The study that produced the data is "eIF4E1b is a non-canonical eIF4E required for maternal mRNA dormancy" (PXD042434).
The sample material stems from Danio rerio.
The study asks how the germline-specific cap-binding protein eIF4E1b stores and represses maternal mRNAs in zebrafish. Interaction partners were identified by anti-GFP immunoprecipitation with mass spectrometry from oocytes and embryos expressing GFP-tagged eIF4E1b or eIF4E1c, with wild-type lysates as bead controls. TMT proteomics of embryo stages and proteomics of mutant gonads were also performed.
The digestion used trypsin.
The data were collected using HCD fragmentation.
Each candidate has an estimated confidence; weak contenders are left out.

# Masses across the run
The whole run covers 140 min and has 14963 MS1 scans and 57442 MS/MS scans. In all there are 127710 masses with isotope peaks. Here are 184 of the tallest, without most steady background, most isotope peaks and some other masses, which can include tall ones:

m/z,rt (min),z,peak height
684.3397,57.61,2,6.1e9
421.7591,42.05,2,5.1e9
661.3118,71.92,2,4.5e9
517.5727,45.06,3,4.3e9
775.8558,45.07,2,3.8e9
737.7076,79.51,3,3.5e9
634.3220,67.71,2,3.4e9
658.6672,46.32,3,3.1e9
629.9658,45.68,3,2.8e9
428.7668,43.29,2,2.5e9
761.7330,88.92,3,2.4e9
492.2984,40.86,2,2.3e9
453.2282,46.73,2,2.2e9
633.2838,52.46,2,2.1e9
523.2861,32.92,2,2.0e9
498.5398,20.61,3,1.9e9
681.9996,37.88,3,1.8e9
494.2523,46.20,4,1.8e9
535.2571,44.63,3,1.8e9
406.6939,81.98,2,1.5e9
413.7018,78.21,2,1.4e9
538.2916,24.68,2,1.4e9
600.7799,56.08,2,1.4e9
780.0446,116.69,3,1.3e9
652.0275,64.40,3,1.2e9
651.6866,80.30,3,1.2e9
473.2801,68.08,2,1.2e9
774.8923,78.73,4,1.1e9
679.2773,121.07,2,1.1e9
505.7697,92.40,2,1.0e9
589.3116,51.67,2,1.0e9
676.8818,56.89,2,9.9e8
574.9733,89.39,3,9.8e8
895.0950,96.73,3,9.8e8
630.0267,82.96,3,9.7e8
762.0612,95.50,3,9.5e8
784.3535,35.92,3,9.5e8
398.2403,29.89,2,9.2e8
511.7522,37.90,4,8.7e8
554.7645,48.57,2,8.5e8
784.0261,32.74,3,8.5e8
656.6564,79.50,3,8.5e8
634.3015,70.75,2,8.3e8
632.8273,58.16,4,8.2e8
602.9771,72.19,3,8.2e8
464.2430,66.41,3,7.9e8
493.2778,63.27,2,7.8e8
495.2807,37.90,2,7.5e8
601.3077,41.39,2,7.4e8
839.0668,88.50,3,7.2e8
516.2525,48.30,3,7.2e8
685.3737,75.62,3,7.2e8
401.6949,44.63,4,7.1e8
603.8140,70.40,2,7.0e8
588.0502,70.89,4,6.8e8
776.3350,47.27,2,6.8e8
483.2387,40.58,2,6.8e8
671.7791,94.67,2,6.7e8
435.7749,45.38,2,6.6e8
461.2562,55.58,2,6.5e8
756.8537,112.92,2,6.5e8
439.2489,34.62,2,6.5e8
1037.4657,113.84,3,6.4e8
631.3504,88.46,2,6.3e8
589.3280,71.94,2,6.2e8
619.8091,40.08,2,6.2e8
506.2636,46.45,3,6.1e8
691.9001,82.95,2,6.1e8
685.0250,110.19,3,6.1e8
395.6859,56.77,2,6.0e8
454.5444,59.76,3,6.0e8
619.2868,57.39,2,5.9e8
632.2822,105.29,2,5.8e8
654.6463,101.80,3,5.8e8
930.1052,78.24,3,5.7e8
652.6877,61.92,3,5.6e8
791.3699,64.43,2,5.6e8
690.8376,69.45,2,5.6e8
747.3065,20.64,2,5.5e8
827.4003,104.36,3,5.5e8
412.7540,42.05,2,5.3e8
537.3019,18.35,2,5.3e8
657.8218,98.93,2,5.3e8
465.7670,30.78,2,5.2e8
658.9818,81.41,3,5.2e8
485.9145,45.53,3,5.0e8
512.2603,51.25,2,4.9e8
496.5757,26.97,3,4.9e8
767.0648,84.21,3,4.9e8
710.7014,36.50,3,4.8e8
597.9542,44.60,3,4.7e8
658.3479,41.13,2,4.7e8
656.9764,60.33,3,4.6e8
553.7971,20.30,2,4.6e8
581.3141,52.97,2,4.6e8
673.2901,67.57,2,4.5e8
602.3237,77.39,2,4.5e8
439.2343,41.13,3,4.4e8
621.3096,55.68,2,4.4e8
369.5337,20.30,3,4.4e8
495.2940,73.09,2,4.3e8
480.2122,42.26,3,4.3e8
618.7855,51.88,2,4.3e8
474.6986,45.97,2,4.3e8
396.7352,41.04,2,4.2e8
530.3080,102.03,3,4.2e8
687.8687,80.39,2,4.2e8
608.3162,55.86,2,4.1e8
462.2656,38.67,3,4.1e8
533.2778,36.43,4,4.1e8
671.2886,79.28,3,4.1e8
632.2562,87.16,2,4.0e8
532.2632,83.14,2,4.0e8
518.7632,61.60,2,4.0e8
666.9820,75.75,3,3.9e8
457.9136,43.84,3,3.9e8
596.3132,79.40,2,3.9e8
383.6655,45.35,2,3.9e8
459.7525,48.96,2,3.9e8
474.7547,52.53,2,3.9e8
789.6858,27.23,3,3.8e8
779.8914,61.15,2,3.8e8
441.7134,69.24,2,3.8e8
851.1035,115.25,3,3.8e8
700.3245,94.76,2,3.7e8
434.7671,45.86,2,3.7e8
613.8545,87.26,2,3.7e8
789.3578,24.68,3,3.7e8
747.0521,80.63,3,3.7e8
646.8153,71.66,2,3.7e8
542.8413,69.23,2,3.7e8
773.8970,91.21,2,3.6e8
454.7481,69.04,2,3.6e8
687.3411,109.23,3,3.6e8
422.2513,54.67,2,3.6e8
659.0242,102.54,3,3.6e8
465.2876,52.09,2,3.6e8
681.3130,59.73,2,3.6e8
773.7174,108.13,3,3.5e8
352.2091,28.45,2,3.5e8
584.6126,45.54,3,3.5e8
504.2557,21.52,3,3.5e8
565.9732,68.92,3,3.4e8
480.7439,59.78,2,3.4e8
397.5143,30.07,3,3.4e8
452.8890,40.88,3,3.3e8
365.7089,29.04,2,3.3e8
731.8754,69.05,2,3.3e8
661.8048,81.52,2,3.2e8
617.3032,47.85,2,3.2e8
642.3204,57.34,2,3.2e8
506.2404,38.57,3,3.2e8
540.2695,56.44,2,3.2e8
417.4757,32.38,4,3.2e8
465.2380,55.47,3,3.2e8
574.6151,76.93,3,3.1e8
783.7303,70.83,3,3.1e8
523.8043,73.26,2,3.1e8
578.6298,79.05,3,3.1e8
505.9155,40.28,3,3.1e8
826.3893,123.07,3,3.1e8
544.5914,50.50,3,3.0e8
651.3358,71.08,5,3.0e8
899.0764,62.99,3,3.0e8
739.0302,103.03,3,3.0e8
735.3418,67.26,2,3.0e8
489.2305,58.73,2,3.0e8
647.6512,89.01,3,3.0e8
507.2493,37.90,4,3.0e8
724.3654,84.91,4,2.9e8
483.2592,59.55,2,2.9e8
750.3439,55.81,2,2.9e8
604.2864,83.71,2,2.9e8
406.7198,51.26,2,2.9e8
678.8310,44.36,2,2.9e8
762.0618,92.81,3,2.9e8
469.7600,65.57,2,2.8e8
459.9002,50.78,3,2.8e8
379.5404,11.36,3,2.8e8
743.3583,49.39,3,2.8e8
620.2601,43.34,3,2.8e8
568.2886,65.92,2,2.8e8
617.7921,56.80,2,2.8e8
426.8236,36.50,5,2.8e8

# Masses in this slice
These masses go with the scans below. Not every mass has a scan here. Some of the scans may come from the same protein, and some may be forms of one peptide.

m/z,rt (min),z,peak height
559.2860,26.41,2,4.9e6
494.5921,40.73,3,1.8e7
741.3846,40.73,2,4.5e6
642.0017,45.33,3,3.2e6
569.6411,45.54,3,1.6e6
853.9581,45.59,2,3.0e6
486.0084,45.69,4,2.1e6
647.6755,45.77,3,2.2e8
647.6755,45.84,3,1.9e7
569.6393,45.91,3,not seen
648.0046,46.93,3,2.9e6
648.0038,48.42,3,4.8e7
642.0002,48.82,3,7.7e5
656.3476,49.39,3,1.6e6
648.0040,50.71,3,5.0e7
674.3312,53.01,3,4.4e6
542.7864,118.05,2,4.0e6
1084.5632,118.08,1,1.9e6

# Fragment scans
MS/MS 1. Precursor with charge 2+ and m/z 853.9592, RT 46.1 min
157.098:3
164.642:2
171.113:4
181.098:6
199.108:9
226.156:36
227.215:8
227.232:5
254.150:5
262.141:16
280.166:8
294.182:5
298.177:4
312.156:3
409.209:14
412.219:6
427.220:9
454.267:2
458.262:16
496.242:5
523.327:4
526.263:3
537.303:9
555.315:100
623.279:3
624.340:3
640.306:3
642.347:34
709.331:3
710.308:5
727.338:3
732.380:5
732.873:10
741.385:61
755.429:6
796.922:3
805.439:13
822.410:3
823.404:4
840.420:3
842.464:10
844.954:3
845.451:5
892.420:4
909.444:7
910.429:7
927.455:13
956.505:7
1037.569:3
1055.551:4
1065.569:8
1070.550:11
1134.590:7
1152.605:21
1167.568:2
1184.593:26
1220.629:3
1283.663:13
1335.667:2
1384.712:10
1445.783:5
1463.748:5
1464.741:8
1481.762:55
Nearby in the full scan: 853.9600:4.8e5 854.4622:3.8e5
Match: PKPTVNNNSISPPVDK
Probability correct: 0.99
Alternative assignments: none found
Explained peaks:
262.141	y2
458.262	y4
555.315	y5
642.347	y6
755.429	y7
842.464	y8
956.505	y9
1070.550	y10
1184.593	y11
1283.663	y12
1384.712	y13
1481.762	y14
741.385	y14++
805.439	y15++
226.156	b2
523.327	b5
1065.569	b10
1152.605	b11
1445.783	b14
537.303	y5-H2O
624.340	y6-H2O
1167.568	y11-NH3
1463.748	y14-H2O
1464.741	y14-NH3
732.380	y14-H2O++
732.873	y14-NH3++
796.922	y15-NH3++
1134.590	b11-H2O
1037.569	a10
844.954	precursor-H2O++
845.451	precursor-NH3++
171.113	int. PT-CO
181.098	int. PT-H2O
199.108	int. PT
280.166	int. PTV-H2O
294.182	int. PPV
298.177	int. PTV
312.156	int. PVD
409.209	int. PPVD
412.219	int. PTVN
526.263	int. PTVNN
640.306	int. PTVNNN

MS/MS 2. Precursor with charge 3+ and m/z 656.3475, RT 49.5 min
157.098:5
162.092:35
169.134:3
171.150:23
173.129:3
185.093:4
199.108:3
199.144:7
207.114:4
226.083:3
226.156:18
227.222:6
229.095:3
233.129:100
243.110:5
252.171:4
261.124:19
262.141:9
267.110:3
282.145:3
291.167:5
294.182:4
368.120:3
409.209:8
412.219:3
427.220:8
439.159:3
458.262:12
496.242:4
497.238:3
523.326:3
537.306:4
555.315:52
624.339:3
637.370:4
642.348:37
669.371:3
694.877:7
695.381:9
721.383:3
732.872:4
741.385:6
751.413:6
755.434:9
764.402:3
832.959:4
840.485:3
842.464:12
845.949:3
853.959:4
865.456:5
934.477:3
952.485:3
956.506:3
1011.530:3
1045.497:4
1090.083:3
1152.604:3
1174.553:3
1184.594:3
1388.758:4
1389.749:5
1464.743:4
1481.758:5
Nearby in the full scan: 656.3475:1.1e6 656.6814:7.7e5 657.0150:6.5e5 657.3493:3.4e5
Against scan 1, this peptide measures about 260.12 Da heavier. Recurring here: scan 1's y5, y6, y7, y8, y9, y11, y14 and y14++.
Match: [Delta:H(2)C(2)]-AYPKPTVNNNSISPPVDK
Probability correct: 0.85
Alternative assignments: none of these - 0.15
Explained peaks:
262.141	y2
458.262	y4
555.315	y5
642.348	y6
755.434	y7
842.464	y8
956.506	y9
1184.594	y11
1481.758	y14
741.385	y14++
853.959	y16++
261.124	b2
1011.530	b9
537.306	y5-H2O
624.339	y6-H2O
1464.743	y14-NH3
732.872	y14-NH3++
233.129	a2
157.098	int. SP-CO
185.093	int. SP
199.108	int. PT
226.156	int. PK
229.095	int. NN
282.145	int. SPP
294.182	int. PPV
409.209	int. PPVD
412.219	int. PTVN
523.326	int. PKPTV
637.370	int. PKPTVN

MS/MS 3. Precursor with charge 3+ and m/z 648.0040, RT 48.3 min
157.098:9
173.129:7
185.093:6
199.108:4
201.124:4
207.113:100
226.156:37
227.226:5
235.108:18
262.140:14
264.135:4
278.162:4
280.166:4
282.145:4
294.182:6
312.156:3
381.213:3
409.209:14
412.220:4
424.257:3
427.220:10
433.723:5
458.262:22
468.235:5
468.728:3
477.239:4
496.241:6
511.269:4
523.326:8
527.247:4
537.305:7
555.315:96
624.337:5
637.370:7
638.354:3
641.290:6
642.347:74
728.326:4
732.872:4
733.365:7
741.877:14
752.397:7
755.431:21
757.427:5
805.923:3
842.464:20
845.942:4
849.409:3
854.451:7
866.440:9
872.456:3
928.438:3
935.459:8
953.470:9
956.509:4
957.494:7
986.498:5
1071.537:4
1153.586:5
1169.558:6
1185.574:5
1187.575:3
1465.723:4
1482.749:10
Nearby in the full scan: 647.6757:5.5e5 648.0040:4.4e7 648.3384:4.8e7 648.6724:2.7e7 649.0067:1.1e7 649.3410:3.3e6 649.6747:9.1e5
Against scan 2, the neutral mass is about 25.03 Da lighter. Recurring here: that scan's y2, y4, y5, y6, y7, y8 and y9. Shifted by that mass: scan 2's b9 to 986.498.
Match: AYPKPTVN[Deamidated]NNSISPPVDK
Probability correct: 0.50
Alternative assignments: AYPKPTVNN[Deamidated]NSISPPVDK - 0.45
The fragments leave the site open.
Explained peaks, assuming the first:
262.140	y2
458.262	y4
555.315	y5
278.162	y5++
642.347	y6
755.431	y7
842.464	y8
956.509	y9
1185.574	y11
1482.749	y14
741.877	y14++
805.923	y15++
854.451	y16++
235.108	b2
757.427	b7
872.456	b8
986.498	b9
1187.575	b11
537.305	y5-H2O
624.337	y6-H2O
1465.723	y14-NH3
732.872	y14-H2O++
733.365	y14-NH3++
845.942	y16-NH3++
1169.558	b11-H2O
207.113	a2
157.098	int. SP-CO
173.129	int. TV-CO
185.093	int. SP
199.108	int. PT
201.124	int. TV
226.156	int. PK
264.135	int. SPP-H2O
282.145	int. SPP
294.182	int. PPV
312.156	int. PVD
381.213	int. SPPV
409.209	int. PPVD
424.257	int. PKPT
523.326	int. PKPTV
527.247	int. PTVN[Deamidated]N
638.354	int. PKPTVN[Deamidated]
641.290	int. PTVN[Deamidated]NN

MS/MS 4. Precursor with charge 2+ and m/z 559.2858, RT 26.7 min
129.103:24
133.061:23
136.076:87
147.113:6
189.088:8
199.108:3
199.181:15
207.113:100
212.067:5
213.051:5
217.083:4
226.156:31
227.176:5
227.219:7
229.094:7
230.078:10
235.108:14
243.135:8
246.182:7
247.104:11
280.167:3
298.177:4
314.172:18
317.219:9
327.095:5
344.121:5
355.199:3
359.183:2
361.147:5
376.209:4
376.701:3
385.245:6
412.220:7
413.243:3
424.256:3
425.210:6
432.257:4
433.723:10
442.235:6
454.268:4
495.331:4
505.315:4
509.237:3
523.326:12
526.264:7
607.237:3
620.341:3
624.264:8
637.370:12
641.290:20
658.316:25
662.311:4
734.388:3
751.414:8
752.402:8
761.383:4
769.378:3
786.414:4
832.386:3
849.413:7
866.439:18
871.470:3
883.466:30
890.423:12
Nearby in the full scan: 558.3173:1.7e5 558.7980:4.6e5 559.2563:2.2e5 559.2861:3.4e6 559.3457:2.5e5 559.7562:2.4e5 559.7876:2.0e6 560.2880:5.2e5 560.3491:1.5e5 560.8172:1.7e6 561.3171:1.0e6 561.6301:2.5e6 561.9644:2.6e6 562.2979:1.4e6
Match: AYPKPTVNNN
Probability correct: 0.99
Alternative assignments: none found
Explained peaks:
133.061	y1
247.104	y2
361.147	y3
658.316	y6
786.414	y7
883.466	y8
442.235	y8++
235.108	b2
871.470	b8
229.094	y2-H2O
230.078	y2-NH3
344.121	y3-NH3
641.290	y6-NH3
866.439	y8-NH3
433.723	y8-NH3++
207.113	a2
199.108	int. PT
226.156	int. PK
280.167	int. PTV-H2O
298.177	int. PTV
412.220	int. PTVN
424.256	int. PKPT
523.326	int. PKPTV
526.264	int. PTVNN
637.370	int. PKPTVN
136.076	immonium Y

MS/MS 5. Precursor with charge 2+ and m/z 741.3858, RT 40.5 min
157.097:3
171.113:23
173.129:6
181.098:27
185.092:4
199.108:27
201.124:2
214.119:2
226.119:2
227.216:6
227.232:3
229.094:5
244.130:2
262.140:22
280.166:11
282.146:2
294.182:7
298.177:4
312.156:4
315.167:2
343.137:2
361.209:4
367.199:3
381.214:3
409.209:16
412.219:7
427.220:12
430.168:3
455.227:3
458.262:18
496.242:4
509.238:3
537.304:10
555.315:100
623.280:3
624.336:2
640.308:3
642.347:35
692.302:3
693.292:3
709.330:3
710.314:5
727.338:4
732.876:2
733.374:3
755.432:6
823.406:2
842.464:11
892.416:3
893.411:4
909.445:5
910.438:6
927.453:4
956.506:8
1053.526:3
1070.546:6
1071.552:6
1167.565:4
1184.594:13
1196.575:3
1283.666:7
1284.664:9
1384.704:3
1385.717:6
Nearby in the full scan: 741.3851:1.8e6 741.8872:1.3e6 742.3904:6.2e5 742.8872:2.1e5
Compared with scan 1, the neutral mass is about 225.15 Da lighter. Recurring here: scan 1's y6, y7, y8, y9, y10, y11, y12 and y13. Shifted by that mass: scan 1's b5 to 298.177 (b3 here), b11 to 927.453 (b9 here).
Match: PTVNNNSISPPVDK
Probability correct: 0.99
Alternative assignments: none found
Explained peaks:
262.140	y2
361.209	y3
458.262	y4
555.315	y5
642.347	y6
755.432	y7
842.464	y8
956.506	y9
1070.546	y10
1184.594	y11
1283.666	y12
1384.704	y13
199.108	b2
298.177	b3
412.219	b4
640.308	b6
727.338	b7
927.453	b9
244.130	y2-H2O
537.304	y5-H2O
624.336	y6-H2O
1053.526	y10-NH3
1167.565	y11-NH3
181.098	b2-H2O
280.166	b3-H2O
509.238	b5-NH3
623.280	b6-NH3
709.330	b7-H2O
710.314	b7-NH3
909.445	b9-H2O
171.113	a2
732.876	precursor-NH3++
157.097	int. SP-CO
173.129	int. TV-CO
185.092	int. SP
201.124	int. TV
214.119	int. VN
229.094	int. NN
282.146	int. SPP
294.182	int. PPV
312.156	int. PVD
315.167	int. TVN
343.137	int. NNN
381.214	int. SPPV
409.209	int. PPVD
430.168	int. NNNS
733.374	precursor-NH3++ iso1
1071.552	y10 iso1
1284.664	y12 iso1

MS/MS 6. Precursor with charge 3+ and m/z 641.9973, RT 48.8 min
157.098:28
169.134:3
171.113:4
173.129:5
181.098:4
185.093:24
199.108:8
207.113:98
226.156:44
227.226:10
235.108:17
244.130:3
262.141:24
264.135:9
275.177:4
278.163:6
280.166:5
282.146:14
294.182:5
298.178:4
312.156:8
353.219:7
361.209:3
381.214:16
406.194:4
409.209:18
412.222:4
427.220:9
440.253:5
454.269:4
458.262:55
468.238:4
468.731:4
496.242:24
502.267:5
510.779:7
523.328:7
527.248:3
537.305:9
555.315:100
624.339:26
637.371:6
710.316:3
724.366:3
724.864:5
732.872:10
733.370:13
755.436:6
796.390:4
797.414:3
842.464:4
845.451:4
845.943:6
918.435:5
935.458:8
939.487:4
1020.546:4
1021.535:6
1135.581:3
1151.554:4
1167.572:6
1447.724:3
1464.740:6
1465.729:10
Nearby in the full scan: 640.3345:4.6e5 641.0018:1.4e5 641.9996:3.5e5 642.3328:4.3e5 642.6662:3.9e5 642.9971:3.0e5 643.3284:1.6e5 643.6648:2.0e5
Match: AYPKPTVNNN[Ammonia-loss]SISPPVDK
Probability correct: 0.45
Alternative assignments: AYPKPTVN[Ammonia-loss]NNSISPPVDK - 0.15; AYPKPTVNN[Ammonia-loss]NSISPPVDK - 0.15; none of these - 0.25
The fragments leave the site open.
Explained peaks, assuming the first:
262.141	y2
361.209	y3
458.262	y4
555.315	y5
278.163	y5++
755.436	y7
842.464	y8
939.487	y9
1167.572	y11
1464.740	y14
732.872	y14++
845.451	y16++
235.108	b2
244.130	y2-H2O
440.253	y4-H2O
537.305	y5-H2O
624.339	y6-H2O
1447.724	y14-NH3
724.366	y14-NH3++
1151.554	b11-H2O
724.864	b14-H2O++
207.113	a2
157.098	int. SP-CO
171.113	int. PT-CO
181.098	int. PT-H2O
185.093	int. SP
199.108	int. PT
226.156	int. PK
264.135	int. SPP-H2O
280.166	int. PTV-H2O
282.146	int. SPP
294.182	int. PPV
298.178	int. PTV
312.156	int. PVD
381.214	int. SPPV
409.209	int. PPVD
412.222	int. PTVN
523.328	int. PKPTV
637.371	int. PKPTVN
733.370	y14++ iso1

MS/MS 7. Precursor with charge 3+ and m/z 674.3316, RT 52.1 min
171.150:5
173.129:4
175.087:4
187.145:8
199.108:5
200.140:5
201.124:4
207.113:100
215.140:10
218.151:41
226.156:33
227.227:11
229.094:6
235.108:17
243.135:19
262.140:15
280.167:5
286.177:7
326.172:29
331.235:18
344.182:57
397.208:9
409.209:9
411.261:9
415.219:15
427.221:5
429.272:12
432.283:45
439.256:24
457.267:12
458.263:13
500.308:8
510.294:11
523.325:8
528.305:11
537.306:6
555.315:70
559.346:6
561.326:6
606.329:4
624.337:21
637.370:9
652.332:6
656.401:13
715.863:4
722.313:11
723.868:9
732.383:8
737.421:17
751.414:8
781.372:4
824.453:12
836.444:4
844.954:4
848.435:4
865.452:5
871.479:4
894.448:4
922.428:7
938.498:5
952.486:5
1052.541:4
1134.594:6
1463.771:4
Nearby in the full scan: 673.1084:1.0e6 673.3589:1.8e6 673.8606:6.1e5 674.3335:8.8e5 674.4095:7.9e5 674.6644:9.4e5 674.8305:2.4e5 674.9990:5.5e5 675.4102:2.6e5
Relative to scan 2, this peptide measures about 53.95 Da heavier. Recurring here: that scan's y2, y4 and y5.
Match: AYPKPTVNNNSIS[Phospho]PPVDK
Probability correct: 0.99
Alternative assignments: none found
Explained peaks:
262.140	y2
458.263	y4
555.315	y5
722.313	y6
922.428	y8
781.372	y14++
235.108	b2
871.479	b8
344.182	y3-NH3
537.306	y5-H2O
624.337	y6-H3PO4
737.421	y7-H3PO4
824.453	y8-H3PO4
938.498	y9-H3PO4
1052.541	y10-H3PO4
732.383	y14-H3PO4++
844.954	y16-H3PO4++
207.113	a2
173.129	int. TV-CO
199.108	int. PT
201.124	int. TV
226.156	int. PK
229.094	int. NN
409.209	int. PPVD
523.325	int. PKPTV
637.370	int. PKPTVN

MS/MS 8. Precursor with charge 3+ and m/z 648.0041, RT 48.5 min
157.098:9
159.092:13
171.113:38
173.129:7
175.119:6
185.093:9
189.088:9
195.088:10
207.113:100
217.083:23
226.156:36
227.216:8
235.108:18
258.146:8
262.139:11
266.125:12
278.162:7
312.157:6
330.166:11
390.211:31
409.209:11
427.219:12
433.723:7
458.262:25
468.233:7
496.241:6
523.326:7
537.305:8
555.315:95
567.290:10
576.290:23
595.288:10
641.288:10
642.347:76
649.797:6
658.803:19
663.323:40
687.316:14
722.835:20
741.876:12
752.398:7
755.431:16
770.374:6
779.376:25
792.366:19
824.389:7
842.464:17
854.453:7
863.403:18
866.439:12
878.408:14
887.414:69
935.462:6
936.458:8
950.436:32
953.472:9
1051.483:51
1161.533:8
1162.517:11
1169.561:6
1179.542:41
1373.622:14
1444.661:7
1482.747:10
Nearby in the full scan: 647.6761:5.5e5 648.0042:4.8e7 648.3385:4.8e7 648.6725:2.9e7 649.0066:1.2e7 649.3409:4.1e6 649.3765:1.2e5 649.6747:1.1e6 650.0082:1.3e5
Match: AYPKPTVN[Deamidated]NNSISPPVDK
Probability correct: 0.35
Alternative assignments: AYPKPTVNN[Deamidated]NSISPPVDK - 0.30; AYPKPTVNNN[Deamidated]SISPPVDK - 0.25
The fragments leave the site open.
Explained peaks, assuming the first:
262.139	y2
458.262	y4
555.315	y5
278.162	y5++
642.347	y6
755.431	y7
842.464	y8
1482.747	y14
741.876	y14++
854.453	y16++
235.108	b2
537.305	y5-H2O
1169.561	b11-H2O
207.113	a2
312.157	int. PVD
409.209	int. PPVD
523.326	int. PKPTV
641.288	int. PTVN[Deamidated]NN

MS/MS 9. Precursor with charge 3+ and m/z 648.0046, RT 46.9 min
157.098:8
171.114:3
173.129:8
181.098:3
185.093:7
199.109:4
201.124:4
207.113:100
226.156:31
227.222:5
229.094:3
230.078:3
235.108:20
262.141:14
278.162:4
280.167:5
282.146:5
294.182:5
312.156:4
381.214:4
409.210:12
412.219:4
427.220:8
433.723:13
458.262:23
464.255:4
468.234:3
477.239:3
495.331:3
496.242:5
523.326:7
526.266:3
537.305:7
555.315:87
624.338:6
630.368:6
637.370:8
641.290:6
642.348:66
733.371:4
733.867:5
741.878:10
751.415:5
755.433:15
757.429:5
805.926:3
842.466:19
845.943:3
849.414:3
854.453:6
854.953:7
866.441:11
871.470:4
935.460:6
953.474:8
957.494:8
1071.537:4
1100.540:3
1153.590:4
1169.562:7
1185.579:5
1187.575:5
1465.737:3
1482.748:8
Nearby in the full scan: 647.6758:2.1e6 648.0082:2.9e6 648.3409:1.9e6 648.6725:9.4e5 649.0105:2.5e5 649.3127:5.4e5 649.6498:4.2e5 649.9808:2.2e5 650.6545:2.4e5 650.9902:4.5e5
Against scan 2, this peptide measures about 25.03 Da lighter. Recurring here: scan 2's y2, y4, y5, y6, y7 and y8.
Match: AYPKPTVNNN[Deamidated]SISPPVDK
Probability correct: 0.95
Alternative assignments: none found
Explained peaks:
262.141	y2
458.262	y4
555.315	y5
278.162	y5++
642.348	y6
755.433	y7
842.466	y8
957.494	y9
1071.537	y10
1185.579	y11
1482.748	y14
741.878	y14++
805.926	y15++
854.453	y16++
235.108	b2
757.429	b7
871.470	b8
1100.540	b10
1187.575	b11
537.305	y5-H2O
624.338	y6-H2O
733.371	y14-NH3++
845.943	y16-NH3++
1169.562	b11-H2O
733.867	b14-H2O++
207.113	a2
157.098	int. SP-CO
171.114	int. PT-CO
173.129	int. TV-CO
181.098	int. PT-H2O
185.093	int. SP
199.109	int. PT
201.124	int. TV
226.156	int. PK
229.094	int. NN
230.078	int. NN[Deamidated]
282.146	int. SPP
294.182	int. PPV
312.156	int. PVD
381.214	int. SPPV
409.210	int. PPVD
412.219	int. PTVN
523.326	int. PKPTV
526.266	int. PTVNN
637.370	int. PKPTVN
641.290	int. PTVNNN[Deamidated]
854.953	y16++ iso1

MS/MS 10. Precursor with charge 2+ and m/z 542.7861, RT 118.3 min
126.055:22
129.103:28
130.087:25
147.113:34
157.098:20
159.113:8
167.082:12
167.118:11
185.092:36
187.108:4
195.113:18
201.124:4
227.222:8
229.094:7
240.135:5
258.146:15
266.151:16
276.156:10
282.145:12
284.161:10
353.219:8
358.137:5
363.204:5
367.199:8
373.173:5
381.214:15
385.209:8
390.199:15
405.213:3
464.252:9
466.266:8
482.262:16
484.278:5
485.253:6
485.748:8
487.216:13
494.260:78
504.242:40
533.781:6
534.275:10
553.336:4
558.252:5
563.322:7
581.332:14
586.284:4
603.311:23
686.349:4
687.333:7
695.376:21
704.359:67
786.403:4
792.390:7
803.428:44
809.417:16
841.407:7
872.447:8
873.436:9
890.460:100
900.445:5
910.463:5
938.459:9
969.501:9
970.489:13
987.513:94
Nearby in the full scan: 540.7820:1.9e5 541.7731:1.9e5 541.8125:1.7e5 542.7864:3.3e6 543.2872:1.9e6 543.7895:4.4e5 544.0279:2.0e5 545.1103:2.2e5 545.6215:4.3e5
Match: PPSVTVNNEK
Probability correct: 0.99
Alternative assignments: none found
Explained peaks:
147.113	y1
276.156	y2
390.199	y3
504.242	y4
603.311	y5
704.359	y6
803.428	y7
890.460	y8
987.513	y9
494.260	y9++
195.113	b2
282.145	b3
381.214	b4
482.262	b5
581.332	b6
695.376	b7
809.417	b8
938.459	b9
129.103	y1-H2O
130.087	y1-NH3
258.146	y2-H2O
373.173	y3-NH3
487.216	y4-NH3
586.284	y5-NH3
686.349	y6-H2O
687.333	y6-NH3
786.403	y7-NH3
872.447	y8-H2O
873.436	y8-NH3
969.501	y9-H2O
970.489	y9-NH3
485.253	y9-H2O++
485.748	y9-NH3++
363.204	b4-H2O
464.252	b5-H2O
563.322	b6-H2O
792.390	b8-NH3
167.118	a2
353.219	a4
553.336	a6
910.463	a9
533.781	precursor-H2O++
534.275	precursor-NH3++
157.098	int. PS-CO
159.113	int. SV-CO
167.082	int. PS-H2O
185.092	int. PS
187.108	int. SV
201.124	int. VT
229.094	int. NN
266.151	int. PSV-H2O
284.161	int. PSV
358.137	int. NNE
385.209	int. PSVT
484.278	int. PSVTV

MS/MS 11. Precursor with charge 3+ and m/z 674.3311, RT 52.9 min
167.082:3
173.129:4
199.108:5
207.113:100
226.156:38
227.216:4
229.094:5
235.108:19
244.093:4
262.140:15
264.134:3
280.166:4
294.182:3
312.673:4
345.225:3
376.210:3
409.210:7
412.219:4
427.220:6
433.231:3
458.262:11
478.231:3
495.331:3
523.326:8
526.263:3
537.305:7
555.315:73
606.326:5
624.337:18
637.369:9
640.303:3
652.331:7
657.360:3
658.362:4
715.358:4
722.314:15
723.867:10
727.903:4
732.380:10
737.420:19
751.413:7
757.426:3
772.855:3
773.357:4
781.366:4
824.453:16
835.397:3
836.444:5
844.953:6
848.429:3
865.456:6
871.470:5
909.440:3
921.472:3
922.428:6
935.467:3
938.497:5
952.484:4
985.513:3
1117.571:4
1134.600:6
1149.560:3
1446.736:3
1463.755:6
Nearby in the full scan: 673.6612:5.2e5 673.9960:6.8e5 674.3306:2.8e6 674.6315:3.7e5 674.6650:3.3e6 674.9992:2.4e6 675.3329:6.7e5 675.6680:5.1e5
Same precursor as scan 7. The peaks in common include scan 7's b2, b8, y2, y4, y5, y6, y8 and y14++.
Match: AYPKPTVNNNSIS[Phospho]PPVDK
Probability correct: 0.99
Alternative assignments: none found
Explained peaks:
262.140	y2
458.262	y4
555.315	y5
722.314	y6
835.397	y7
922.428	y8
781.366	y14++
235.108	b2
658.362	b6
757.426	b7
871.470	b8
985.513	b9
537.305	y5-H2O
624.337	y6-H3PO4
312.673	y6-H3PO4++
737.420	y7-H3PO4
824.453	y8-H3PO4
938.497	y9-H3PO4
1463.755	y14-H3PO4
732.380	y14-H3PO4++
772.855	y14-NH3++
844.953	y16-H3PO4++
773.357	b14-H2O++
207.113	a2
199.108	int. PT
226.156	int. PK
229.094	int. NN
294.182	int. PPV
409.210	int. PPVD
412.219	int. PTVN
523.326	int. PKPTV
526.263	int. PTVNN
637.369	int. PKPTVN
640.303	int. PTVNNN

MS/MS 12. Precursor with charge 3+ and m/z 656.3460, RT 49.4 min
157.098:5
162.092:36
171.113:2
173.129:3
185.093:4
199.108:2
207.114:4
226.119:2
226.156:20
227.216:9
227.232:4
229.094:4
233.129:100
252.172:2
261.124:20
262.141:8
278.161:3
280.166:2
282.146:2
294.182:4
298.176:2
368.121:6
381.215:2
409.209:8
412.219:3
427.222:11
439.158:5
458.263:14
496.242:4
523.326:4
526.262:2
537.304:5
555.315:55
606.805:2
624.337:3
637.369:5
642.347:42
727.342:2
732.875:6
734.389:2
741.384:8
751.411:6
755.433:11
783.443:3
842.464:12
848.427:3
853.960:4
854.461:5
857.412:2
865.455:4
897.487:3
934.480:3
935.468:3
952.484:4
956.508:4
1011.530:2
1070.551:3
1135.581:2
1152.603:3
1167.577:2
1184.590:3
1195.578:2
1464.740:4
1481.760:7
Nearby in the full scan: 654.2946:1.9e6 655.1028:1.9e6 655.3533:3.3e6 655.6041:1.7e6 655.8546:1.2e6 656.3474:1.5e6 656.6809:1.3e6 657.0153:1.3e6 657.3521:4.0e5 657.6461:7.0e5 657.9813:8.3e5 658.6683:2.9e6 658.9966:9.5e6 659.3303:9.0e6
Same precursor as scan 2 and at about the same time. The peaks in common include scan 2's y6, y7, y8, y9, y11, y14, y14++ and y16++.
Match: [Delta:H(2)C(2)]-AYPKPTVNNNSISPPVDK
Probability correct: 0.85
Alternative assignments: none of these - 0.15
Explained peaks:
262.141	y2
458.263	y4
555.315	y5
278.161	y5++
642.347	y6
755.433	y7
842.464	y8
956.508	y9
1070.551	y10
1184.590	y11
1481.760	y14
741.384	y14++
853.960	y16++
261.124	b2
783.443	b7
897.487	b8
1011.530	b9
606.805	b11++
537.304	y5-H2O
624.337	y6-H2O
1167.577	y11-NH3
1464.740	y14-NH3
732.875	y14-NH3++
1195.578	b11-NH3
233.129	a2
157.098	int. SP-CO
171.113	int. PT-CO
185.093	int. SP
199.108	int. PT
226.156	int. PK
229.094	int. NN
280.166	int. PTV-H2O
282.146	int. SPP
294.182	int. PPV
298.176	int. PTV
381.215	int. SPPV
409.209	int. PPVD
412.219	int. PTVN
523.326	int. PKPTV
526.262	int. PTVNN
637.369	int. PKPTVN
854.461	y16++ iso1

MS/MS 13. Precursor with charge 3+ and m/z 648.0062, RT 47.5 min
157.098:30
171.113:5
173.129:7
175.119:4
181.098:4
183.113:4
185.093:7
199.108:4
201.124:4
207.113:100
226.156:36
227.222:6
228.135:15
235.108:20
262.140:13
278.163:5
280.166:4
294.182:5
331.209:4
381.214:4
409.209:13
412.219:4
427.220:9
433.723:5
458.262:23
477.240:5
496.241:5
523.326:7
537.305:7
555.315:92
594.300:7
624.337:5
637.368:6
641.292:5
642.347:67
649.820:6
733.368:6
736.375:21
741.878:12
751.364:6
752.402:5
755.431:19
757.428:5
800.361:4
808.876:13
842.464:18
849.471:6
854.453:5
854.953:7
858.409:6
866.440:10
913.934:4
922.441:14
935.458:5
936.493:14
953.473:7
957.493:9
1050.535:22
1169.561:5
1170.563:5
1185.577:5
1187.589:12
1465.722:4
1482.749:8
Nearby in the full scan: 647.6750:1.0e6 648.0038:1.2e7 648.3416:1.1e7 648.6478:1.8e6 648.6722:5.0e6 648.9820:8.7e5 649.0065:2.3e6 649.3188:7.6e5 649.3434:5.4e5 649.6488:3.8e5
The same precursor as scan 9. Shared peaks include that scan's y6, y7, y8, y9, y11, y14, y14++ and y16++.
Match: AYPKPTVNNN[Deamidated]SISPPVDK
Probability correct: 0.80
Alternative assignments: AYPKPTVN[Deamidated]NNSISPPVDK - 0.10; AYPKPTVNN[Deamidated]NSISPPVDK - 0.10
The fragments leave the site open.
Explained peaks, assuming the first:
262.140	y2
458.262	y4
555.315	y5
278.163	y5++
642.347	y6
755.431	y7
842.464	y8
957.493	y9
1185.577	y11
1482.749	y14
741.878	y14++
854.453	y16++
235.108	b2
757.428	b7
537.305	y5-H2O
624.337	y6-H2O
1465.722	y14-NH3
733.368	y14-NH3++
1169.561	b11-H2O
207.113	a2
157.098	int. SP-CO
171.113	int. PT-CO
173.129	int. TV-CO
181.098	int. PT-H2O
183.113	int. TV-H2O
185.093	int. SP
199.108	int. PT
201.124	int. TV
226.156	int. PK
294.182	int. PPV
381.214	int. SPPV
409.209	int. PPVD
412.219	int. PTVN
523.326	int. PKPTV
637.368	int. PKPTVN
641.292	int. PTVNNN[Deamidated]
854.953	y16++ iso1
1170.563	b11-H2O iso1

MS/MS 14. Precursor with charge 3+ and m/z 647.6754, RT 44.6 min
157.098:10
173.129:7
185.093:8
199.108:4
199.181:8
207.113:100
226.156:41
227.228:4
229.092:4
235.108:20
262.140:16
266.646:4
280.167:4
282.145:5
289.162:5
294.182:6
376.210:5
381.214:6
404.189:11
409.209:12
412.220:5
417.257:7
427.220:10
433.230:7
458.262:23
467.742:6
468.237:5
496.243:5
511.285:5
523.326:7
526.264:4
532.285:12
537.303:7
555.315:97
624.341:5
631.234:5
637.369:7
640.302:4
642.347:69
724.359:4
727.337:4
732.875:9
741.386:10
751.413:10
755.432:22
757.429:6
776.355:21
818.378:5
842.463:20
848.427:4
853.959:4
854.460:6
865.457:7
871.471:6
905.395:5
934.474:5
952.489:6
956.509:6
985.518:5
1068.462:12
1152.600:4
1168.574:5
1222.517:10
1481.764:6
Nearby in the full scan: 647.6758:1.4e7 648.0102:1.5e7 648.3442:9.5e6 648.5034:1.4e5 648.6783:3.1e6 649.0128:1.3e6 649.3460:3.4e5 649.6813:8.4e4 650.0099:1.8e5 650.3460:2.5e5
Compared with scan 9, the neutral mass is about 0.99 Da lighter. The peaks in common include that scan's b7, b8, y2, y4, y5, y6, y7 and y8. Moved by the same mass, divided by the ion's charge: that scan's y9 to 956.509, y14 to 1481.764, y14++ to 741.386, y16++ to 853.959.
Match: AYPKPTVNNNSISPPVDK
Probability correct: 0.99
Alternative assignments: none found
Explained peaks:
262.140	y2
458.262	y4
555.315	y5
642.347	y6
755.432	y7
842.463	y8
956.509	y9
1481.764	y14
741.386	y14++
853.959	y16++
235.108	b2
757.429	b7
871.471	b8
985.518	b9
537.303	y5-H2O
624.341	y6-H2O
732.875	y14-NH3++
1168.574	b11-H2O
207.113	a2
157.098	int. SP-CO
185.093	int. SP
199.108	int. PT
226.156	int. PK
229.092	int. NN
282.145	int. SPP
294.182	int. PPV
381.214	int. SPPV
409.209	int. PPVD
412.220	int. PTVN
523.326	int. PKPTV
526.264	int. PTVNN
637.369	int. PKPTVN
640.302	int. PTVNNN
854.460	y16++ iso1

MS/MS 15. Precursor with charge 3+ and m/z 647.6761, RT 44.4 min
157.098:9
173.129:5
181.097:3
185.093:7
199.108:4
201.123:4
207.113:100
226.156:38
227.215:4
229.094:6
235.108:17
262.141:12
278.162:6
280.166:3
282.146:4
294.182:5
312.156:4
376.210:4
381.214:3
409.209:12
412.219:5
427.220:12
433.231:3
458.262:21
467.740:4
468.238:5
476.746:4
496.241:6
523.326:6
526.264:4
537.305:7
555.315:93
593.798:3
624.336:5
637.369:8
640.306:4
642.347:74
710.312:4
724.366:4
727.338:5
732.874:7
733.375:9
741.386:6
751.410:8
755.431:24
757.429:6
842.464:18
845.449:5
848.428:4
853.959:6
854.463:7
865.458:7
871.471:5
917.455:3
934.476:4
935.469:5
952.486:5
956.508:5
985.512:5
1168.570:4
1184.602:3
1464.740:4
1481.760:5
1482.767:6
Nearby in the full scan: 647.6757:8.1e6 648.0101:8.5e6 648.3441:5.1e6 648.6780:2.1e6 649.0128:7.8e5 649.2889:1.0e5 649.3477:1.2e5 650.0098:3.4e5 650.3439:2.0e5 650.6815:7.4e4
Same precursor as scan 14 and at about the same time. Shared peaks include that scan's y5, y6, y7, y8, y9, y14, y14++ and y16++.
Match: AYPKPTVNNNSISPPVDK
Probability correct: 0.99
Alternative assignments: none found
Explained peaks:
262.141	y2
458.262	y4
555.315	y5
278.162	y5++
642.347	y6
755.431	y7
842.464	y8
956.508	y9
1184.602	y11
1481.760	y14
741.386	y14++
853.959	y16++
235.108	b2
757.429	b7
871.471	b8
985.512	b9
593.798	b11++
537.305	y5-H2O
624.336	y6-H2O
1464.740	y14-NH3
732.874	y14-NH3++
845.449	y16-NH3++
1168.570	b11-H2O
733.375	b14-H2O++
207.113	a2
157.098	int. SP-CO
173.129	int. TV-CO
181.097	int. PT-H2O
185.093	int. SP
199.108	int. PT
201.123	int. TV
226.156	int. PK
229.094	int. NN
282.146	int. SPP
294.182	int. PPV
312.156	int. PVD
381.214	int. SPPV
409.209	int. PPVD
412.219	int. PTVN
523.326	int. PKPTV
526.264	int. PTVNN
637.369	int. PKPTVN
640.306	int. PTVNNN
854.463	y16++ iso1
1482.767	y14 iso1

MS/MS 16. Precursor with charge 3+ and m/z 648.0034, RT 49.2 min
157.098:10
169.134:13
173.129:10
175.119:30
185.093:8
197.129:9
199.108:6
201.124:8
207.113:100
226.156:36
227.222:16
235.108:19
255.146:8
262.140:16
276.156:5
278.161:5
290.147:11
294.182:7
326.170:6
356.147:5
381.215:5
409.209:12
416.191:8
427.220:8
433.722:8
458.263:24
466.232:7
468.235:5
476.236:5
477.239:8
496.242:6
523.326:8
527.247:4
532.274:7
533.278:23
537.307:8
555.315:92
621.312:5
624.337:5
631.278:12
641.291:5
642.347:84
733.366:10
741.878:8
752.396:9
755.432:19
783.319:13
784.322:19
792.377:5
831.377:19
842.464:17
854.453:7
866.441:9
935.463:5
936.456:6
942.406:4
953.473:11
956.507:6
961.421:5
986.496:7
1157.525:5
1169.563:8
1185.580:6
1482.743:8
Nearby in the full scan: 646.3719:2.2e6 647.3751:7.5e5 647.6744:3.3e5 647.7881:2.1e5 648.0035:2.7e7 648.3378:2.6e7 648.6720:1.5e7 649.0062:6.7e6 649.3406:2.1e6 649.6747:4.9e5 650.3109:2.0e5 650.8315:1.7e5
Same precursor as scan 9, but 2 min later. A modification may sit on another residue here, which would move the fragments between the two sites. Shared peaks include that scan's y5++, y6, y7, y8, y11, y14, y14++ and y16++.
Match: AYPKPTVN[Deamidated]NNSISPPVDK
Probability correct: 0.55
Alternative assignments: AYPKPTVNN[Deamidated]NSISPPVDK - 0.45
The fragments leave the site open.
Explained peaks, assuming the first:
262.140	y2
458.263	y4
555.315	y5
278.161	y5++
642.347	y6
755.432	y7
842.464	y8
956.507	y9
1185.580	y11
1482.743	y14
741.878	y14++
854.453	y16++
235.108	b2
986.496	b9
537.307	y5-H2O
624.337	y6-H2O
733.366	y14-NH3++
1169.563	b11-H2O
207.113	a2
157.098	int. SP-CO
169.134	int. PV-CO
173.129	int. TV-CO
185.093	int. SP
197.129	int. PV
199.108	int. PT
201.124	int. TV
226.156	int. PK
294.182	int. PPV
381.215	int. SPPV
409.209	int. PPVD
523.326	int. PKPTV
527.247	int. PTVN[Deamidated]N
641.291	int. PTVN[Deamidated]NN

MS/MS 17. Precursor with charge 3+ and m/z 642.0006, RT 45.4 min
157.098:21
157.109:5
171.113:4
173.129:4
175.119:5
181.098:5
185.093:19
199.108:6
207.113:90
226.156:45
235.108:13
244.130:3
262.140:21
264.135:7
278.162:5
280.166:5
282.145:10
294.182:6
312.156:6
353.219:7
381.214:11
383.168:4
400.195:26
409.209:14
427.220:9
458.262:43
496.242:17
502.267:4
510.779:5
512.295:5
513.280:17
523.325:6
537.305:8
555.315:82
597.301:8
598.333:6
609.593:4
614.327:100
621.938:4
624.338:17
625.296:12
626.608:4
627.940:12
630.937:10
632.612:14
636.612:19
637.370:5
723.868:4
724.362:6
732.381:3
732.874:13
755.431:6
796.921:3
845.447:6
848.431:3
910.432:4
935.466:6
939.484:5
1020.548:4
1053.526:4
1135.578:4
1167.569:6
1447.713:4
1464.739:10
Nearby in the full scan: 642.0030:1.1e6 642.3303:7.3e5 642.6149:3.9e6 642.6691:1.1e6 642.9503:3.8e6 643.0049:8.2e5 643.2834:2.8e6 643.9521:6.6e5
Match: AYPKPTVNNN[Ammonia-loss]SISPPVDK
Probability correct: 0.50
Alternative assignments: AYPKPTVNN[Ammonia-loss]NSISPPVDK - 0.15; AYPKPTVN[Ammonia-loss]NNSISPPVDK - 0.05; none of these - 0.30
The fragments leave the site open.
Explained peaks, assuming the first:
262.140	y2
458.262	y4
555.315	y5
278.162	y5++
755.431	y7
939.484	y9
1053.526	y10
1167.569	y11
1464.739	y14
732.874	y14++
796.921	y15++
845.447	y16++
235.108	b2
244.130	y2-H2O
537.305	y5-H2O
624.338	y6-H2O
1447.713	y14-NH3
723.868	y14-H2O++
724.362	y14-NH3++
207.113	a2
157.098	int. SP-CO
171.113	int. PT-CO
181.098	int. PT-H2O
185.093	int. SP
199.108	int. PT
226.156	int. PK
264.135	int. SPP-H2O
282.145	int. SPP
294.182	int. PPV
312.156	int. PVD
381.214	int. SPPV
409.209	int. PPVD
523.325	int. PKPTV
637.370	int. PKPTVN

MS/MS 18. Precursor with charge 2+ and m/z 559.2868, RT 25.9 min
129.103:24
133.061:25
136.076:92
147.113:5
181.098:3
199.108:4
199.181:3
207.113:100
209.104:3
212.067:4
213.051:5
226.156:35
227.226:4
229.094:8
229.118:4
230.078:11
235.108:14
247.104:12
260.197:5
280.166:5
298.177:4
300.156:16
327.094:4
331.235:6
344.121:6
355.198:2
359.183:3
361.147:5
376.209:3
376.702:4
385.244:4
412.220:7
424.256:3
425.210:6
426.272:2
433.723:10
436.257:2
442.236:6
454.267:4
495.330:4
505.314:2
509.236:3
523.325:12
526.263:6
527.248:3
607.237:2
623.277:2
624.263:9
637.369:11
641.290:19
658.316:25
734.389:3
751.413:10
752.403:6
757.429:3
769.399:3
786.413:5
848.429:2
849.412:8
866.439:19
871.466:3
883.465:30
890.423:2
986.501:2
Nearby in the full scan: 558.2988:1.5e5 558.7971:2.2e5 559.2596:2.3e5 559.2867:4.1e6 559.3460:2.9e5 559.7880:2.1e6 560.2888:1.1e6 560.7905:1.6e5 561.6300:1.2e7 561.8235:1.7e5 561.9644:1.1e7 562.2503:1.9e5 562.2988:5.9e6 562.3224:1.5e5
Same precursor as scan 4. The peaks in common include that scan's b8, y1, y2, y3, y6, y7, y8 and y8++.
Match: AYPKPTVNNN
Probability correct: 0.99
Alternative assignments: none found
Explained peaks:
133.061	y1
247.104	y2
361.147	y3
658.316	y6
786.413	y7
883.465	y8
442.236	y8++
235.108	b2
757.429	b7
871.466	b8
229.094	y2-H2O
230.078	y2-NH3
344.121	y3-NH3
641.290	y6-NH3
866.439	y8-NH3
433.723	y8-NH3++
207.113	a2
181.098	int. PT-H2O
199.108	int. PT
226.156	int. PK
280.166	int. PTV-H2O
298.177	int. PTV
412.220	int. PTVN
424.256	int. PKPT
426.272	int. KPTV
523.325	int. PKPTV
526.263	int. PTVNN
637.369	int. PKPTVN
136.076	immonium Y

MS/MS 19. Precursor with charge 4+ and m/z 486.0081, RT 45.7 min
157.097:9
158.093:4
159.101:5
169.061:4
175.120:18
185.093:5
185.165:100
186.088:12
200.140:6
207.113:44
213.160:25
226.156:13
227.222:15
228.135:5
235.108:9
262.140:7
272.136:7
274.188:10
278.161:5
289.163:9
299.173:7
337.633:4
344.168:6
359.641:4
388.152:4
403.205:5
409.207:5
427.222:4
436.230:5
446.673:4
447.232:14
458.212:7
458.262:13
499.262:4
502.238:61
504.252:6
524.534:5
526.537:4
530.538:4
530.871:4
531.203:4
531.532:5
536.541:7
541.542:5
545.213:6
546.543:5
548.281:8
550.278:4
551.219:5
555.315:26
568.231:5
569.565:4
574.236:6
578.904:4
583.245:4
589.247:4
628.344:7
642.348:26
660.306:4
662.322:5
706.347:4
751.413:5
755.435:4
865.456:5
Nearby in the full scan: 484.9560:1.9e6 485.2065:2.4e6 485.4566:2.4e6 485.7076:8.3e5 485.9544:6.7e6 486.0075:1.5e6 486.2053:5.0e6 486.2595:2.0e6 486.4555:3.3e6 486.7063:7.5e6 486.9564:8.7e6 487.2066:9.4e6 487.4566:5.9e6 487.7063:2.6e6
The same neutral mass as scan 14, in a different charge state. Recurring here: scan 14's b2, y2, y4, y5, y6 and y7.
Match: AYPKPTVNNNSISPPVDK
Probability correct: 0.90
Alternative assignments: none found
Explained peaks:
262.140	y2
458.262	y4
555.315	y5
278.161	y5++
642.348	y6
755.435	y7
235.108	b2
550.278	b10++
207.113	a2
409.207	int. PPVD

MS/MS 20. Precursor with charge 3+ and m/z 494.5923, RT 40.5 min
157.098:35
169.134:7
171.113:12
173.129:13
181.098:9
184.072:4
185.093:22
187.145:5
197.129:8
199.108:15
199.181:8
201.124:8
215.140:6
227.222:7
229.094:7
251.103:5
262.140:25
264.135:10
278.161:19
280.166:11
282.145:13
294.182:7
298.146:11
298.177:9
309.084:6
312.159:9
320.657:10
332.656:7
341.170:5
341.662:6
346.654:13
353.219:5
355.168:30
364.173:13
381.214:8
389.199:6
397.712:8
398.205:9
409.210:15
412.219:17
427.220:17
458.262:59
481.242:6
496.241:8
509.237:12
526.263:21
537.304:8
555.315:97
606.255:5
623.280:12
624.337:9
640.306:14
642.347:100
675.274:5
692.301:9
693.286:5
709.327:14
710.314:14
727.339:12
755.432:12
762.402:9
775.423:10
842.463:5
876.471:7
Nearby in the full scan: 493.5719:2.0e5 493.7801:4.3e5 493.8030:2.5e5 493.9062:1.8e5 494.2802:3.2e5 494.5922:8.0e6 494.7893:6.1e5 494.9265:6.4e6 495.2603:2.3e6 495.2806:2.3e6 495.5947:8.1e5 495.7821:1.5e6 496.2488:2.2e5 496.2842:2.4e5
The same neutral mass as scan 5, in a different charge state and at about the same time. Shared peaks include that scan's b6, b7, y2, y4, y5, y6, y7 and y8.
Match: PTVNNNSISPPVDK
Probability correct: 0.99
Alternative assignments: none found
Explained peaks:
262.140	y2
458.262	y4
555.315	y5
278.161	y5++
642.347	y6
755.432	y7
842.463	y8
199.108	b2
298.177	b3
412.219	b4
526.263	b5
640.306	b6
727.339	b7
537.304	y5-H2O
624.337	y6-H2O
181.098	b2-H2O
280.166	b3-H2O
509.237	b5-NH3
623.280	b6-NH3
709.327	b7-H2O
710.314	b7-NH3
171.113	a2
157.098	int. SP-CO
169.134	int. PV-CO
173.129	int. TV-CO
185.093	int. SP
197.129	int. PV
201.124	int. TV
229.094	int. NN
264.135	int. SPP-H2O
282.145	int. SPP
294.182	int. PPV
381.214	int. SPPV
409.210	int. PPVD

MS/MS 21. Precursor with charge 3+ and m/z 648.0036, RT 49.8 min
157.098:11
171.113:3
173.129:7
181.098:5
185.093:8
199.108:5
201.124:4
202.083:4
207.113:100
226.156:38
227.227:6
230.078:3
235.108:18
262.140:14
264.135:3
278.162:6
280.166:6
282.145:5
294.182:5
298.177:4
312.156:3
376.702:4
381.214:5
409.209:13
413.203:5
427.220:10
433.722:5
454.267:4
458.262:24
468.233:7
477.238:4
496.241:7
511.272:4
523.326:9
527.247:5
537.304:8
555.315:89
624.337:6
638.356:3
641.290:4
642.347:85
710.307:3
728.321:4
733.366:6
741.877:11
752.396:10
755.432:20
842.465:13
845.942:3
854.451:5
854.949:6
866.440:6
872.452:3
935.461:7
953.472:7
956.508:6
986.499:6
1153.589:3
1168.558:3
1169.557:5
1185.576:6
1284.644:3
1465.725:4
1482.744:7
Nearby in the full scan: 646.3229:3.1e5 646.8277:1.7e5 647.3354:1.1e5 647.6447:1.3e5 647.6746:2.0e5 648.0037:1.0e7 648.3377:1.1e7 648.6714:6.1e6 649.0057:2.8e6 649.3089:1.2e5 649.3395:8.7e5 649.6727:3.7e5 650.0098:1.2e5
Same precursor as scan 9, but 3 min later. A modification may sit on another residue here, which would move the fragments between the two sites. Shared peaks include scan 9's y5++, y6, y7, y8, y11, y14, y14++ and y16++.
Match: AYPKPTVN[Deamidated]NNSISPPVDK
Probability correct: 0.90
Alternative assignments: AYPKPTVNN[Deamidated]NSISPPVDK - 0.05
The fragments leave the site open.
Explained peaks, assuming the first:
262.140	y2
458.262	y4
555.315	y5
278.162	y5++
642.347	y6
755.432	y7
842.465	y8
956.508	y9
1185.576	y11
1284.644	y12
1482.744	y14
741.877	y14++
854.451	y16++
235.108	b2
872.452	b8
986.499	b9
537.304	y5-H2O
624.337	y6-H2O
1168.558	y11-NH3
1465.725	y14-NH3
733.366	y14-NH3++
845.942	y16-NH3++
1169.557	b11-H2O
207.113	a2
157.098	int. SP-CO
171.113	int. PT-CO
173.129	int. TV-CO
181.098	int. PT-H2O
185.093	int. SP
199.108	int. PT
201.124	int. TV
202.083	int. NS
226.156	int. PK
230.078	int. N[Deamidated]N
264.135	int. SPP-H2O
280.166	int. PTV-H2O
282.145	int. SPP
294.182	int. PPV
298.177	int. PTV
312.156	int. PVD
381.214	int. SPPV
409.209	int. PPVD
413.203	int. PTVN[Deamidated]
523.326	int. PKPTV
527.247	int. PTVN[Deamidated]N
638.356	int. PKPTVN[Deamidated]
641.290	int. PTVN[Deamidated]NN
854.949	y16++ iso1

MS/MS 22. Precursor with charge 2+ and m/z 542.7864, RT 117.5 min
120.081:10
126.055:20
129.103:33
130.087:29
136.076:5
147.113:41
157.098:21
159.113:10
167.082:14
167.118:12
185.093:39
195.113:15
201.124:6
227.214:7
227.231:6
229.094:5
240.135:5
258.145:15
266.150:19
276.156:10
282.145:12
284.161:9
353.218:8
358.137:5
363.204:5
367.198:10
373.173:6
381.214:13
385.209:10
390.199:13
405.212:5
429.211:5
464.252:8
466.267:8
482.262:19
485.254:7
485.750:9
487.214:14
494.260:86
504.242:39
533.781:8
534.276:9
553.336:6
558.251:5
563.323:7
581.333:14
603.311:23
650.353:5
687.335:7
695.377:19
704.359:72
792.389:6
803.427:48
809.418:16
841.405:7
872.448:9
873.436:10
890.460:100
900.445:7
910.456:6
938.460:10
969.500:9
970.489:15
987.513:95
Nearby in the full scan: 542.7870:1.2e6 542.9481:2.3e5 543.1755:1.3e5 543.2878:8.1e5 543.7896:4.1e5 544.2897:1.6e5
Same precursor as scan 10. Recurring here: scan 10's y3, y4, y5, y6, y7, y8, y9 and y9++.
Match: PPSVTVNNEK
Probability correct: 0.99
Alternative assignments: none found
Explained peaks:
147.113	y1
276.156	y2
390.199	y3
504.242	y4
603.311	y5
704.359	y6
803.427	y7
890.460	y8
987.513	y9
494.260	y9++
195.113	b2
282.145	b3
381.214	b4
482.262	b5
581.333	b6
695.377	b7
809.418	b8
938.460	b9
129.103	y1-H2O
130.087	y1-NH3
258.145	y2-H2O
373.173	y3-NH3
487.214	y4-NH3
687.335	y6-NH3
872.448	y8-H2O
873.436	y8-NH3
969.500	y9-H2O
970.489	y9-NH3
485.254	y9-H2O++
485.750	y9-NH3++
363.204	b4-H2O
464.252	b5-H2O
563.323	b6-H2O
792.389	b8-NH3
167.118	a2
353.218	a4
553.336	a6
533.781	precursor-H2O++
534.276	precursor-NH3++
157.098	int. PS-CO
167.082	int. PS-H2O
185.093	int. PS
201.124	int. VT
229.094	int. NN
266.150	int. PSV-H2O
284.161	int. PSV
358.137	int. NNE
385.209	int. PSVT
429.211	int. TVNN

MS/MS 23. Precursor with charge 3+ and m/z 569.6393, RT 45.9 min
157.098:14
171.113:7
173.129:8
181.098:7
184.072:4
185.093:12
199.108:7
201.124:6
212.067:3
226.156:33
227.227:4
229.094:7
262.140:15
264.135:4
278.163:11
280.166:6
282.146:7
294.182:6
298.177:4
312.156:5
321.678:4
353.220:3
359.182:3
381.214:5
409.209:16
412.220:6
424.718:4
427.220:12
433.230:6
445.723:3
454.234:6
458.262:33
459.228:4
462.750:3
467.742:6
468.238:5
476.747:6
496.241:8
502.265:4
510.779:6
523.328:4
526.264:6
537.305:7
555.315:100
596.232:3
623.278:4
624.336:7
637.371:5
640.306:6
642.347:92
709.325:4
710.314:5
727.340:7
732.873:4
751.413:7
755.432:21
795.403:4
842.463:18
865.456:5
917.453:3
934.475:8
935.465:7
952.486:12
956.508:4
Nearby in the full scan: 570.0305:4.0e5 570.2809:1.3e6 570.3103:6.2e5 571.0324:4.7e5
The same neutral mass as scan 1, in a different charge state and at about the same time. Shared peaks include scan 1's b5, y2, y4, y5, y6, y7, y8 and y9.
Match: PKPTVNNNSISPPVDK
Probability correct: 0.99
Alternative assignments: none found
Explained peaks:
262.140	y2
458.262	y4
555.315	y5
278.163	y5++
642.347	y6
321.678	y6++
755.432	y7
842.463	y8
956.508	y9
226.156	b2
523.328	b5
637.371	b6
751.413	b7
865.456	b8
433.230	b8++
952.486	b9
476.747	b9++
537.305	y5-H2O
624.336	y6-H2O
732.873	y14-NH3++
424.718	b8-NH3++
934.475	b9-H2O
935.465	b9-NH3
467.742	b9-H2O++
468.238	b9-NH3++
157.098	int. SP-CO
171.113	int. PT-CO
173.129	int. TV-CO
181.098	int. PT-H2O
185.093	int. SP
199.108	int. PT
201.124	int. TV
229.094	int. NN
264.135	int. SPP-H2O
280.166	int. PTV-H2O
282.146	int. SPP
294.182	int. PPV
298.177	int. PTV
312.156	int. PVD
381.214	int. SPPV
409.209	int. PPVD
412.220	int. PTVN
526.264	int. PTVNN
640.306	int. PTVNNN

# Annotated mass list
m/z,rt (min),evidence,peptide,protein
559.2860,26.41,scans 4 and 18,AYPKPTVNNN,eif4ebp1
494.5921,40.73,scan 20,PTVNNNSISPPVDK,eif4ebp1
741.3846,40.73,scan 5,PTVNNNSISPPVDK,eif4ebp1
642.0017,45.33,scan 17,AYPKPTVNNN[Ammonia-loss]SISPPVDK (only a guess),"eif4ebp1, if the peptide is right"
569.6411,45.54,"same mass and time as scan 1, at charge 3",PKPTVNNNSISPPVDK,eif4ebp1
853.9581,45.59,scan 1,PKPTVNNNSISPPVDK,eif4ebp1
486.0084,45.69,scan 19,AYPKPTVNNNSISPPVDK,eif4ebp1
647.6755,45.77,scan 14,AYPKPTVNNNSISPPVDK,eif4ebp1
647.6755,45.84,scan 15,AYPKPTVNNNSISPPVDK,eif4ebp1
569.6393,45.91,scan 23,PKPTVNNNSISPPVDK,eif4ebp1
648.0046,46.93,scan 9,AYPKPTVNNN[Deamidated]SISPPVDK,eif4ebp1
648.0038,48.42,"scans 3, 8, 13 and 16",AYPKPTVNNN[Deamidated]SISPPVDK (site uncertain),eif4ebp1
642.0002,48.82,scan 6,AYPKPTVNNN[Ammonia-loss]SISPPVDK (only a guess),"eif4ebp1, if the peptide is right"
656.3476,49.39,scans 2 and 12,[Delta:H(2)C(2)]-AYPKPTVNNNSISPPVDK,eif4ebp1
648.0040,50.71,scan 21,AYPKPTVN[Deamidated]NNSISPPVDK (site uncertain),eif4ebp1
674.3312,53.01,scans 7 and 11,AYPKPTVNNNSIS[Phospho]PPVDK,eif4ebp1
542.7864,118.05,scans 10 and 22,PPSVTVNNEK,eif4ebp1
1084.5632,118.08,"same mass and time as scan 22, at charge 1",PPSVTVNNEK,eif4ebp1

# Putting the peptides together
- Scans 1, 2, 3, 4, 5, 7, 8, 9, 10, 11, 12, 13, 14, 15, 16, 18, 19, 20, 21, 22 and 23: 5 peptides of Eukaryotic translation initiation factor 4E-binding protein 1 (eif4ebp1, Q6PFS8). These scans cover residues 81-108 of its 120 residues. Scans 6 and 17 may belong here too.